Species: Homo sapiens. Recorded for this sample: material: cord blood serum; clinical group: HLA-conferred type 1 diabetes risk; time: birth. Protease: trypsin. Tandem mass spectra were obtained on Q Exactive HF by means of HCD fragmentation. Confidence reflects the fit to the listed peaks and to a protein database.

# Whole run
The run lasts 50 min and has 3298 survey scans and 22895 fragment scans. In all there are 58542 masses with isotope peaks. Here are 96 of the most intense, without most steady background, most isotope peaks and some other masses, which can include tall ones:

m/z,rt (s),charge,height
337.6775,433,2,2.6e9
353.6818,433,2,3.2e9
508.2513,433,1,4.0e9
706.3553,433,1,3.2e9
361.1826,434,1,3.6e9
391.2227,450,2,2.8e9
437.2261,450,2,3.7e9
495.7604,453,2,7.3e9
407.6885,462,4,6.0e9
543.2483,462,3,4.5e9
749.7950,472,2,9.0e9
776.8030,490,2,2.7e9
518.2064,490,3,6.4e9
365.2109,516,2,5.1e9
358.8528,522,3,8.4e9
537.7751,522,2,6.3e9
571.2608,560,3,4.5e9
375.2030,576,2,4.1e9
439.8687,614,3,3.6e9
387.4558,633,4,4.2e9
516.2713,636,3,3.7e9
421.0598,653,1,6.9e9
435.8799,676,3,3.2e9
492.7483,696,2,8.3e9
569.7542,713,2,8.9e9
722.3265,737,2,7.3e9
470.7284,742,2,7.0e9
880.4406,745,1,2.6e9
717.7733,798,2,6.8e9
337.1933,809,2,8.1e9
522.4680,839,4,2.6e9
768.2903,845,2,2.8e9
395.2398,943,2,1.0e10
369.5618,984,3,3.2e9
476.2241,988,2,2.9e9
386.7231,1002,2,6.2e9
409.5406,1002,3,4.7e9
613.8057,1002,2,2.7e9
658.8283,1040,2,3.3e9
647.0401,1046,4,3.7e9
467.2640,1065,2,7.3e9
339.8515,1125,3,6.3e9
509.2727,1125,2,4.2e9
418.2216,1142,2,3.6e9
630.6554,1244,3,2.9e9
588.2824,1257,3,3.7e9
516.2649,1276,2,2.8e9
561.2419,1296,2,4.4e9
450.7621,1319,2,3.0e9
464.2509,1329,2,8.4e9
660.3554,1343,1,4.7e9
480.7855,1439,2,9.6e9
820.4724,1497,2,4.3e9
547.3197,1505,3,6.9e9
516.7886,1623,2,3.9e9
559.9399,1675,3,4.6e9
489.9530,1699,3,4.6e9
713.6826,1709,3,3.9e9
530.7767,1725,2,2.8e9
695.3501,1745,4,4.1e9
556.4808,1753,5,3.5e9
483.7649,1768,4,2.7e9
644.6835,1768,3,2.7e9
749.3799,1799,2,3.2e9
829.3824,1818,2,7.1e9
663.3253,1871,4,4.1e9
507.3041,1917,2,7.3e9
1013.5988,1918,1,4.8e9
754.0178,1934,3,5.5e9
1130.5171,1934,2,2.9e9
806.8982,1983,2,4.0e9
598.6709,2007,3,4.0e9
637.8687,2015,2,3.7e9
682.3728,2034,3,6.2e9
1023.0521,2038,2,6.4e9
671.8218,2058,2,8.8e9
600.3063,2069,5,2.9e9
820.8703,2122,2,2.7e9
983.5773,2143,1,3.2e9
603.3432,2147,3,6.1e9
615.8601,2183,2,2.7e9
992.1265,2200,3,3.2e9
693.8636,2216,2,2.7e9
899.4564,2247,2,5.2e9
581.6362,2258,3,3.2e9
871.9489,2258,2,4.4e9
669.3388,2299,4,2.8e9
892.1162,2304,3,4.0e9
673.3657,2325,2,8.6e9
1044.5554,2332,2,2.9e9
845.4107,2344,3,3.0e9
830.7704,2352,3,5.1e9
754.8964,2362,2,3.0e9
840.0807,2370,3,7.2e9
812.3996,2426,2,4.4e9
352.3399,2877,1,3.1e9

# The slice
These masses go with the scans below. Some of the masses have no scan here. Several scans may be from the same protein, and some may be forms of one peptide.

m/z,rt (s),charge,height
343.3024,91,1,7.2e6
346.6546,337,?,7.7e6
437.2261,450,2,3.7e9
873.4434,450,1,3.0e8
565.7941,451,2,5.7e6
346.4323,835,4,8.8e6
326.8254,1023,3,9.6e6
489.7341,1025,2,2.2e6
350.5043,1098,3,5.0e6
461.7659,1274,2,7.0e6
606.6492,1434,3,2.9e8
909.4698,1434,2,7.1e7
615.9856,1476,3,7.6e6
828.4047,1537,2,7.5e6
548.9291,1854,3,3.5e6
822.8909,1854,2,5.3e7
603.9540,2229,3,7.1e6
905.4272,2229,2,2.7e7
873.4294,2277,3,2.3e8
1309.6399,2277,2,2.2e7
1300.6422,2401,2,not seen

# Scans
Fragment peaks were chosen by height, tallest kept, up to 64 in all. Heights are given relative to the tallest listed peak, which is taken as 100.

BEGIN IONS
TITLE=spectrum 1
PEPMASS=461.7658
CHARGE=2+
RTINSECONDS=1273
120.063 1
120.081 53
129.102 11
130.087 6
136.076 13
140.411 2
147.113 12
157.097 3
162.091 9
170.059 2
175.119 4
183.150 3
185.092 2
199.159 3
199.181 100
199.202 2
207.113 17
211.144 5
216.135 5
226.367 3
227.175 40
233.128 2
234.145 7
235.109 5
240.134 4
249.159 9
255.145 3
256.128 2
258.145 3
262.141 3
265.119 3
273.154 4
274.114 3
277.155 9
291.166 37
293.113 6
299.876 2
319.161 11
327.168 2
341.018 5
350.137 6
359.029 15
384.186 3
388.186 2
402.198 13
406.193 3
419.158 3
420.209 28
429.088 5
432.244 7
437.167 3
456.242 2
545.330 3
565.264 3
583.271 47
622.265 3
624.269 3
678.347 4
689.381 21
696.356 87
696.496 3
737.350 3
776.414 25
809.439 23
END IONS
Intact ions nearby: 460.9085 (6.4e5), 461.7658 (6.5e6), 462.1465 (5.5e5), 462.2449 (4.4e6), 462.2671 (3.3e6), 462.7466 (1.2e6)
Peptide matches:
1. LLS[Formyl]AIYSK, 0.75
2. LLKEYEK, 0.10
Source protein: Protein O-mannosyl-transferase TMTC1 (TMTC1, Q8IUR5), if the peptide is right
Labelled peaks under the best match:
y1-H2O+	129.10
y1-NH3+	130.09
imm Y	136.08
y1+	147.11
a2+	199.18
y2-H2O+	216.14
b2+	227.18
y2+	234.15
int IY-CO	249.16
int IY	277.16
y5++	291.17
y6-H2O+	678.35
b6+	689.38
y6+	696.36
b7+	776.41
y7+	809.44

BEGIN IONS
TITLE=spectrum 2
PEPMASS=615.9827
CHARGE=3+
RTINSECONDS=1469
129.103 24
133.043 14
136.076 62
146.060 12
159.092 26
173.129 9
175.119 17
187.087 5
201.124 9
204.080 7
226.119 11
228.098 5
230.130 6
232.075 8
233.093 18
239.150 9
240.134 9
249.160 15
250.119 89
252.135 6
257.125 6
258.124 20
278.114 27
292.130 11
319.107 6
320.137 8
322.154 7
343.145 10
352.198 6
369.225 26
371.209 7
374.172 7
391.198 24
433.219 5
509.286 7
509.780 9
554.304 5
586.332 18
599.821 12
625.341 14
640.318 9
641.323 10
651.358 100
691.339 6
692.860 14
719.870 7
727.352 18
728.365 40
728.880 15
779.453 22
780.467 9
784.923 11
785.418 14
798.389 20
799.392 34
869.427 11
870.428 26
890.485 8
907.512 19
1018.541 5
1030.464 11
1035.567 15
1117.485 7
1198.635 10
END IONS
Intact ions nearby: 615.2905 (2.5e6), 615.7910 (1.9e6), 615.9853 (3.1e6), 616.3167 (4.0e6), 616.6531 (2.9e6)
Peptide matches: unknown

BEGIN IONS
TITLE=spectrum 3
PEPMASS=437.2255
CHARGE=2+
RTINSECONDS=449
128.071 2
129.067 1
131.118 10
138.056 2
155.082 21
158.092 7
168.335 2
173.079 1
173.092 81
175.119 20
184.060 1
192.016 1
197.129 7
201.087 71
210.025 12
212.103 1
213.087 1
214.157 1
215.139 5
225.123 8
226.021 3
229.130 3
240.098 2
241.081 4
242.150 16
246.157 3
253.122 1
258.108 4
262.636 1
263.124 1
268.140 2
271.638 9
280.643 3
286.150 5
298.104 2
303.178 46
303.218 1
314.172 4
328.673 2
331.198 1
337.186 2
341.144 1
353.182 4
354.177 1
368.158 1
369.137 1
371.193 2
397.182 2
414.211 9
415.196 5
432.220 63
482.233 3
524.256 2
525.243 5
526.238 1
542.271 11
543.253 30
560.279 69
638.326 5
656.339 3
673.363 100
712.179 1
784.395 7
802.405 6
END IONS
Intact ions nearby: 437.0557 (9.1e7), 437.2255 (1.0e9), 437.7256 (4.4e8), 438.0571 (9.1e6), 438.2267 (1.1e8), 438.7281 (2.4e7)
Peptide matches:
1. AELQEGAR, 0.99
Source protein: Apolipoprotein A-I (APOA1, P02647)
Labelled peaks:
int GA	129.07
y1-NH3+	158.09
a2+	173.09
y1+	175.12
b2+	201.09
int LQ-CO	214.16
y2-NH3+	229.13
int QE-H2O	240.10
int LQ	242.15
y2+	246.16
int QE	258.11
y5-H2O++	271.64
y5++	280.64
y3-NH3+	286.15
y3+	303.18
b3+	314.17
y6-NH3++	328.67
y6++	337.19
int ELQ-H2O	353.18
int ELQ	371.19
y4-H2O+	414.21
y4-NH3+	415.20
y4+	432.22
y5-H2O+	542.27
y5-NH3+	543.25
y5+	560.28
y6-NH3+	656.34
y6+	673.36
y7-H2O+	784.40
y7+	802.41

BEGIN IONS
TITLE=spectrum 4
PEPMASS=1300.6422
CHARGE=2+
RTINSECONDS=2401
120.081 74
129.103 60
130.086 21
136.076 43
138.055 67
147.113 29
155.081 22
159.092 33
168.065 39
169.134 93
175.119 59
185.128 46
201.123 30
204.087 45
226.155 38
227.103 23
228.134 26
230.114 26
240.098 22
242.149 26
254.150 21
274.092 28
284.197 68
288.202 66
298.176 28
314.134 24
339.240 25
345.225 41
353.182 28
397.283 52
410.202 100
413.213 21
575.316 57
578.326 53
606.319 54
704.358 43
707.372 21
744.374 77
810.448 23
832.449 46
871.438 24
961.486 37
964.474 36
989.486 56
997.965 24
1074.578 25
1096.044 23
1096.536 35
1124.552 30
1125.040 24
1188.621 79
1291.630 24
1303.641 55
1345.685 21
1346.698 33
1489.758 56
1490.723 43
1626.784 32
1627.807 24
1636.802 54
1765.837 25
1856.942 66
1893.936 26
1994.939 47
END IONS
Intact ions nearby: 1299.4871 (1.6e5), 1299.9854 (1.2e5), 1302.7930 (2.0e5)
Peptide matches:
1. E[Dehydrated]QLGPVTQEFWDNLEKETEGLR, 0.85
Source protein: Apolipoprotein A-I (APOA1, P02647)
Labelled peaks:
imm F	120.08
int GP	155.08
imm W	159.09
y1+	175.12
int VT	201.12
int NL	228.13
int TQ	230.11
b2+	240.10
int QL	242.15
int GPV	254.15
y2+	288.20
int PVT	298.18
y3+	345.23
b3+	353.18
b4+	410.20
y5+	575.32
a6+	578.33
b6+	606.32
y6+	704.36
b7+	707.37
y7+	832.45
y8+	961.49
b9+	964.47
y16++	997.97
y9+	1074.58
y18++	1096.04
y18++ 13C	1096.54
y19++	1124.55
y10+	1188.62
prec-H2O++	1291.63
y11+	1303.64
y13+	1636.80
y14+	1765.84
y16+	1994.94

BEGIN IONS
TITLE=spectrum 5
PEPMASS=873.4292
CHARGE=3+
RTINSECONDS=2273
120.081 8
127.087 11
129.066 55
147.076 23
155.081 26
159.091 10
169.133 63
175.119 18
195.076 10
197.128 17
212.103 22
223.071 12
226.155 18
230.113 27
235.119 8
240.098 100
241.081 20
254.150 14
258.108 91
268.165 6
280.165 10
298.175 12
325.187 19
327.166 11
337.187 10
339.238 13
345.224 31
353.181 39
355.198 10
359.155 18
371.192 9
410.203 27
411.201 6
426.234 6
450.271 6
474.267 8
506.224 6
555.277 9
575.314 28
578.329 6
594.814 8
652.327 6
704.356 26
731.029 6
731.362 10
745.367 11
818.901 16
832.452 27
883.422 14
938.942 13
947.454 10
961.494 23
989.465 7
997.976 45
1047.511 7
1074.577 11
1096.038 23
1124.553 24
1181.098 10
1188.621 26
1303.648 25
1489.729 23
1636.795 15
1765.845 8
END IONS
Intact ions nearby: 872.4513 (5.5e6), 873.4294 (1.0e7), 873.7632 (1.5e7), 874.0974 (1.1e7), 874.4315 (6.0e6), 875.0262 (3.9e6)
Relative to scan 4, this peptide measures about 18.00 Da heavier. Recurring here: scan 4's y9+, y10+, y11+, y13+, y14+, y16++, y18++ and y19++.
Peptide matches:
1. EQLGPVTQEFWDNLEKETEGLR, 0.99
Source protein: Apolipoprotein A-I (APOA1, P02647)
Labelled peaks:
imm F	120.08
int GP-CO	127.09
int GP	155.08
imm W	159.09
int PV-CO	169.13
y1+	175.12
int PV	197.13
a2+	230.11
b2-H2O+	240.10
b2-NH3+	241.08
int GPV	254.15
b2+	258.11
int LGP	268.17
int PVT-H2O	280.17
int PVT	298.18
y3+	345.22
b3-H2O+	353.18
int GPVT	355.20
int TQE	359.16
b3+	371.19
b4-H2O+	410.20
int PVTQ	426.23
y4+	474.27
int TQEF	506.22
int PVTQE	555.28
y5+	575.31
y10++	594.81
y11++	652.33
y6+	704.36
y12++	745.37
y13++	818.90
y7+	832.45
y14++	883.42
y15-NH3++	938.94
y15++	947.45
y8+	961.49
y16-NH3++	989.47
y16++	997.98
y17++	1047.51
y9+	1074.58
y18++	1096.04
y19++	1124.55
y20++	1181.10
y10+	1188.62
y11+	1303.65
y12+	1489.73
y13+	1636.80
y14+	1765.85

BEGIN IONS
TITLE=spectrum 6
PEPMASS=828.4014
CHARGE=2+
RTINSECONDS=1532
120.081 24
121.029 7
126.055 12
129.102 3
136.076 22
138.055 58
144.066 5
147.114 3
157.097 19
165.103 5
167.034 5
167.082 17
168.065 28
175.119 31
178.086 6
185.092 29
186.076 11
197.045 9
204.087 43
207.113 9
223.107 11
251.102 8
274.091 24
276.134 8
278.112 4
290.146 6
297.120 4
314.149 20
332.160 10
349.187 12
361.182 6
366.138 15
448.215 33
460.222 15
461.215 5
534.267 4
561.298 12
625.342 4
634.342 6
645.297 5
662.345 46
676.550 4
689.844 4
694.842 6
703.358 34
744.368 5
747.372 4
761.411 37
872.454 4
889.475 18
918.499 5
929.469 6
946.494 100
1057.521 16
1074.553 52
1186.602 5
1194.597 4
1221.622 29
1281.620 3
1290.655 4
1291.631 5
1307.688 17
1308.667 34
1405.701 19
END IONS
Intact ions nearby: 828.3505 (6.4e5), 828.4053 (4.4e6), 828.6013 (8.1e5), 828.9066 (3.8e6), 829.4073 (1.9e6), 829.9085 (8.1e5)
Peptide matches:
1. YSPSFQGQVTIS[Formyl]ADK, 0.70
Source protein: Immunoglobulin heavy variable 5-51 (IGHV5-51, A0A0C4DH38), if the peptide is right
Labelled peaks:
imm F	120.08
y1-H2O+	129.10
imm Y	136.08
y1+	147.11
a2+	223.11
b2+	251.10
int QGQ	314.15
y4+	448.22
int PSFQ	460.22
int FQGQ	461.22
y5+	561.30
y6+	662.35
y13-NH3++	694.84
y13++	703.36
y7-NH3+	744.37
y7+	761.41
y8-NH3+	872.45
y8+	889.48
y9-NH3+	929.47
y9+	946.49
y10-NH3+	1057.52
y10+	1074.55
y11+	1221.62
y12-H2O+	1290.66
y12-NH3+	1291.63
y12+	1308.67
y13+	1405.70

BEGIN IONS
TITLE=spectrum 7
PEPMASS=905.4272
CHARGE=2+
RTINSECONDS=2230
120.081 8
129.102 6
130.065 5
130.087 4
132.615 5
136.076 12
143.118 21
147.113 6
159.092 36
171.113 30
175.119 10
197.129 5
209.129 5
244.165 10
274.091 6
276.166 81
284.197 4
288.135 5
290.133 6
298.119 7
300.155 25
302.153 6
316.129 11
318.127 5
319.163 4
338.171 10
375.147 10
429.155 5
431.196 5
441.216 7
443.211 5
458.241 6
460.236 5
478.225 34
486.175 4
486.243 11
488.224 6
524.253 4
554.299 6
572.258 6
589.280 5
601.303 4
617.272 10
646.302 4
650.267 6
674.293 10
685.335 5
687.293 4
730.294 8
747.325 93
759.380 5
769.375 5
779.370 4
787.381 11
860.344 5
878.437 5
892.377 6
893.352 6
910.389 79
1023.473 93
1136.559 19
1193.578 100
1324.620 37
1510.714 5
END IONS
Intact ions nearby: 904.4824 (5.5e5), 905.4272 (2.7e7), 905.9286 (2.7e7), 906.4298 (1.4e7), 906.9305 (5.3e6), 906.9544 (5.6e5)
Peptide matches:
1. GLEWMGIIYPGDSDTR, 0.99
Source protein: Immunoglobulin heavy variable 5-51 (IGHV5-51, A0A0C4DH38)
Labelled peaks:
imm Y	136.08
a2+	143.12
imm W	159.09
b2+	171.11
y1+	175.12
y2+	276.17
int GII	284.20
int EW-CO	288.14
int WM-CO	290.13
int EW-H2O	298.12
b3+	300.16
int MGI	302.15
int EW	316.13
int WM	318.13
int WMG	375.15
y4+	478.23
a5+	589.28
b5+	617.27
a6+	646.30
b6+	674.29
y7-NH3+	730.29
y7+	747.33
a7+	759.38
b7-H2O+	769.38
b7+	787.38
y8-H2O+	892.38
y8+	910.39
y9+	1023.47
y10+	1136.56
y11+	1193.58
y12+	1324.62

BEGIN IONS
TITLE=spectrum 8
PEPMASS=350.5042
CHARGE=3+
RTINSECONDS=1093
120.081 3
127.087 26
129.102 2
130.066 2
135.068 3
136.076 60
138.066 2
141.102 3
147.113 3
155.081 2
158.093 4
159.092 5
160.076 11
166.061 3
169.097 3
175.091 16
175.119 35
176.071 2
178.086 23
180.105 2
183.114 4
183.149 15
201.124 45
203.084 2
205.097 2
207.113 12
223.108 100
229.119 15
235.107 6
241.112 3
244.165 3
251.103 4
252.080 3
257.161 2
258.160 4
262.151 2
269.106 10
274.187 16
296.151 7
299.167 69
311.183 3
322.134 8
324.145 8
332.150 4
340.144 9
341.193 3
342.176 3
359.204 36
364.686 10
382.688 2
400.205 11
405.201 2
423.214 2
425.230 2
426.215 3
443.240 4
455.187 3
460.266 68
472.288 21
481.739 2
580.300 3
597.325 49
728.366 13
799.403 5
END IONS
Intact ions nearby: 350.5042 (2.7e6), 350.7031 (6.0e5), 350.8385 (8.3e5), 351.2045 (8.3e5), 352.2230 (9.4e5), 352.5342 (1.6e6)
Peptide matches:
1. SYAMHWVR, 0.99
Source protein: Immunoglobulin heavy variable 3-30-3 (IGHV3-30-3, P0DP02) (or a close relative)
Labelled peaks:
imm Y	136.08
y1-NH3+	158.09
imm W	159.09
int AM-CO	175.09
y1+	175.12
int AM	203.08
int YA-CO	207.11
a2+	223.11
int YA	235.11
int MH-CO	241.11
b2+	251.10
y2-NH3+	257.16
int MH	269.11
y2+	274.19
int HW-CO	296.15
y4++	299.17
int HW	324.15
int AMH	340.14
y5++	364.69
y6++	400.21
int HWV	423.21
y3-NH3+	443.24
int MHW	455.19
y3+	460.27
y7++	481.74
y4-NH3+	580.30
y4+	597.33
y5+	728.37
y6+	799.40

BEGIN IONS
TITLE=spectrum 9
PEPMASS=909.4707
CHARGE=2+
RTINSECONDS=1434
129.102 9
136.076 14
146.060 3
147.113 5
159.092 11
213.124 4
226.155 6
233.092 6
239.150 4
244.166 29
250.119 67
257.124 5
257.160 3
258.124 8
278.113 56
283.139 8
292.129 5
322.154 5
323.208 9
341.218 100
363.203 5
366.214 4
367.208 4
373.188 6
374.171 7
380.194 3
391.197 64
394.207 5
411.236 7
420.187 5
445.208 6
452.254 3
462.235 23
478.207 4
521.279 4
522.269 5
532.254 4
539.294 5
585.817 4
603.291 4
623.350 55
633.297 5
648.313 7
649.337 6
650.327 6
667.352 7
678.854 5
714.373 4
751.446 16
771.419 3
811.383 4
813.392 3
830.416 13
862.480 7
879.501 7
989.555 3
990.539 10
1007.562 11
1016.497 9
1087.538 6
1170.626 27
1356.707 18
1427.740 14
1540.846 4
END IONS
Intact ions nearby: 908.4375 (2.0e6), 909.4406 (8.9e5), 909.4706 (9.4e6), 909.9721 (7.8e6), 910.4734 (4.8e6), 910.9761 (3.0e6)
Peptide matches:
1. NYLAWYQQKPGQPPK, 0.99
Source protein: Immunoglobulin kappa variable 4-1 (IGKV4-1, P06312)
Labelled peaks:
y1-H2O+	129.10
imm Y	136.08
y1+	147.11
imm W	159.09
y2-H2O+	226.16
y2+	244.17
a2+	250.12
int QQ	257.12
int QK	257.16
int AW	258.12
b2+	278.11
int PGQ	283.14
int YQ	292.13
y3-H2O+	323.21
y3+	341.22
a3+	363.20
b3-H2O+	373.19
b3-NH3+	374.17
int PGQP	380.19
b3+	391.20
int QKPG	411.24
int YQQ	420.19
b4-NH3+	445.21
y4-NH3+	452.25
b4+	462.24
int WYQ	478.21
y10++	585.82
y6+	623.35
b5+	648.31
y11++	678.85
y12++	714.37
y7+	751.45
b6+	811.38
y8-NH3+	862.48
y8+	879.50
y9-NH3+	990.54
y9+	1007.56
y10+	1170.63
y11+	1356.71
y12+	1427.74

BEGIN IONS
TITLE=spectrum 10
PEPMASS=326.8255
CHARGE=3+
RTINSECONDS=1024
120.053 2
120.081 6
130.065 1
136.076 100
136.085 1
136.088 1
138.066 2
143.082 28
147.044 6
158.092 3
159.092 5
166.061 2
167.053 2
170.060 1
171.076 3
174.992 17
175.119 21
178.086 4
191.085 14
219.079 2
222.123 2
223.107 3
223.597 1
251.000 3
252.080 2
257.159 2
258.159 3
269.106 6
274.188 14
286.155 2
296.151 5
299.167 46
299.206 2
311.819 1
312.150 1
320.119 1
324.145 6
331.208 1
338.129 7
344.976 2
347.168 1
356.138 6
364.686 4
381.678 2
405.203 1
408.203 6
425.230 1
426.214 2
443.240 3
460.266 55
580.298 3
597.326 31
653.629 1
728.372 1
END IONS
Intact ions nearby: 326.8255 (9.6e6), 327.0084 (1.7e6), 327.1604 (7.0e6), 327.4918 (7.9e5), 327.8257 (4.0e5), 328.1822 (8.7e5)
Compared with scan 8, the neutral mass is about 71.04 Da lighter. The peaks in common include scan 8's y1+, y2+, y3+, y4+ and y4++.
Peptide matches:
1. YAM[Oxidation]HWVR, 0.99
Source protein: Immunoglobulin heavy variable 3-30-3 (IGHV3-30-3, P0DP02) (or a close relative)
Labelled peaks:
imm Y	136.08
y1-NH3+	158.09
imm W	159.09
y1+	175.12
int AM[Oxidation]-CO	191.09
int AM[Oxidation]	219.08
y3-NH3++	222.12
y2-NH3+	257.16
int WV-CO	258.16
y2+	274.19
int WV	286.16
int HW-CO	296.15
y4++	299.17
int HW	324.15
int AM[Oxidation]H	356.14
y6++	408.20
y3-NH3+	443.24
y3+	460.27
y4-NH3+	580.30
y4+	597.33

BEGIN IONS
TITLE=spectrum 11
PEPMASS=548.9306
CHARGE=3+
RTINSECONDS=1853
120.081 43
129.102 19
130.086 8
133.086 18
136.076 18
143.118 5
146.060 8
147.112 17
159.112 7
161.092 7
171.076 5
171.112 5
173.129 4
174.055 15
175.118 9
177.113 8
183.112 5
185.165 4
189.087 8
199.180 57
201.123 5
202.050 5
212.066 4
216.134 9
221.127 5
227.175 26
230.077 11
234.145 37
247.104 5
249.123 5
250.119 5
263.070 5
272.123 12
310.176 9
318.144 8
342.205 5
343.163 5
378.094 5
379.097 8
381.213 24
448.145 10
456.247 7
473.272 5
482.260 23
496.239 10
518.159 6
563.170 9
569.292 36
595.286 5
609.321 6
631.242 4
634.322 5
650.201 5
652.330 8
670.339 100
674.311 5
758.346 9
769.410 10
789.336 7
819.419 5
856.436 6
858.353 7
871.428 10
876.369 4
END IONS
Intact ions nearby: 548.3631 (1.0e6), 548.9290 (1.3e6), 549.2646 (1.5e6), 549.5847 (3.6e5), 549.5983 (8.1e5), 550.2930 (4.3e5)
Peptide matches:
1. LLDNW[Dioxidation]DSVTSTFSK, 0.90
Source protein: Apolipoprotein A-I (APOA1, P02647)
Labelled peaks:
imm F	120.08
y1-H2O+	129.10
y1-NH3+	130.09
y1+	147.11
int TS-CO	161.09
int TS-H2O	171.08
int VT-CO	173.13
int VT-H2O	183.11
int TS	189.09
a2+	199.18
int VT	201.12
y2-H2O+	216.13
int TF-CO	221.13
b2+	227.18
int DN	230.08
y2+	234.15
int TF	249.12
b3+	342.21
int LDN	343.16
y3+	381.21
int DNW[Dioxidation]	448.15
b4+	456.25
y4+	482.26
int DNW[Dioxidation]D	563.17
y5+	569.29
y6-H2O+	652.33
y6+	670.34
b5+	674.31
y7+	769.41
b6+	789.34
y8+	856.44
b7-H2O+	858.35
b7+	876.37

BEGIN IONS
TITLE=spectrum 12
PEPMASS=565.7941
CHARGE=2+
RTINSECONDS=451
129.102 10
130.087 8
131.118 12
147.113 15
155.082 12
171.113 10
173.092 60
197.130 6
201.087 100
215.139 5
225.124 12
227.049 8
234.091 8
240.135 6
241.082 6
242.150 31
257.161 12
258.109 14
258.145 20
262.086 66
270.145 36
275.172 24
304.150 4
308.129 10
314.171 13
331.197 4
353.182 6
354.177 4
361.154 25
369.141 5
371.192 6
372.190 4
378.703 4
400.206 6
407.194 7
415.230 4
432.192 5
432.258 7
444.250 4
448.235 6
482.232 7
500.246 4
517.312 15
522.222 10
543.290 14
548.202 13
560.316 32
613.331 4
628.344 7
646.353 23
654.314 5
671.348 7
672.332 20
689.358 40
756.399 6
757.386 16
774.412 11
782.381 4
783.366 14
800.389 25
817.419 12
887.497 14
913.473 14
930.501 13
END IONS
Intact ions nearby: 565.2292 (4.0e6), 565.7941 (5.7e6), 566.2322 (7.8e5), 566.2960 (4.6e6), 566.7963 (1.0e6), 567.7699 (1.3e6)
Compared with scan 3, this peptide measures about 257.14 Da heavier. Shared peaks include that scan's b2+ and b3+. Shifted by that mass: that scan's y1+ to 432.26 (y3+ here), y3+ to 560.32 (y5+ here), y4+ to 689.36 (y6+ here), y5+ to 817.42 (y7+ here), y6+ to 930.50 (y8+ here).
Peptide matches:
1. AELQEGAR[Deamidated]QK, 0.90
Source protein: Apolipoprotein A-I (APOA1, P02647)
Labelled peaks:
y1-H2O+	129.10
y1-NH3+	130.09
y1+	147.11
a2+	173.09
b2+	201.09
int LQ	242.15
y2-H2O+	257.16
int QE	258.11
y2-NH3+	258.15
y2+	275.17
b3+	314.17
int ELQ-H2O	353.18
int ELQ	371.19
y7-H2O++	400.21
y3-NH3+	415.23
y3+	432.26
y5-NH3+	543.29
y5+	560.32
y6-H2O+	671.35
y6-NH3+	672.33
y6+	689.36
y7-NH3+	800.39
y7+	817.42
y8-NH3+	913.47
y8+	930.50

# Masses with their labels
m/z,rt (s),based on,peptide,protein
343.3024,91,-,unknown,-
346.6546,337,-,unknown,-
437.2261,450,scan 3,AELQEGAR,APOA1
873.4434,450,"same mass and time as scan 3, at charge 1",AELQEGAR,APOA1
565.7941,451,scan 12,AELQEGAR[Deamidated]QK,APOA1
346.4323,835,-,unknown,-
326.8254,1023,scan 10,YAM[Oxidation]HWVR,IGHV3-30-3 (or a close relative)
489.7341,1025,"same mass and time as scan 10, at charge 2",YAM[Oxidation]HWVR,IGHV3-30-3 (or a close relative)
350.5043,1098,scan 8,SYAMHWVR,IGHV3-30-3 (or a close relative)
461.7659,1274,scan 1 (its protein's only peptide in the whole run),LLS[Formyl]AIYSK (uncertain),"TMTC1, if the peptide is right (rests on one peptide)"
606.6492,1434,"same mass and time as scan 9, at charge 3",NYLAWYQQKPGQPPK,IGKV4-1
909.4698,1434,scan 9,NYLAWYQQKPGQPPK,IGKV4-1
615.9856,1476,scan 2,unknown,-
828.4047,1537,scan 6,YSPSFQGQVTIS[Formyl]ADK (uncertain),"IGHV5-51, if the peptide is right"
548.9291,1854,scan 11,LLDNW[Dioxidation]DSVTSTFSK,APOA1
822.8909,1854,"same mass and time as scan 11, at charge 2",LLDNW[Dioxidation]DSVTSTFSK,APOA1
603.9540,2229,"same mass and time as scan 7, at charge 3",GLEWMGIIYPGDSDTR,IGHV5-51
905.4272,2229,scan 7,GLEWMGIIYPGDSDTR,IGHV5-51
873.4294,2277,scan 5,EQLGPVTQEFWDNLEKETEGLR,APOA1
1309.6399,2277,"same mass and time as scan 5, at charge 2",EQLGPVTQEFWDNLEKETEGLR,APOA1
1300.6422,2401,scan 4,E[Dehydrated]QLGPVTQEFWDNLEKETEGLR,APOA1

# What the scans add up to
- Scans 3, 4, 5, 11 and 12: 4 peptides of Apolipoprotein A-I (APOA1, P02647). These scans cover residues 70-83, 86-107 and 148-157 of its 267 residues.
- Scans 8 and 10: 2 peptides of Immunoglobulin heavy variable 3-30-3 (IGHV3-30-3, P0DP02). These scans cover residues 50-57 of its 117 residues. Each could also come from a close relative.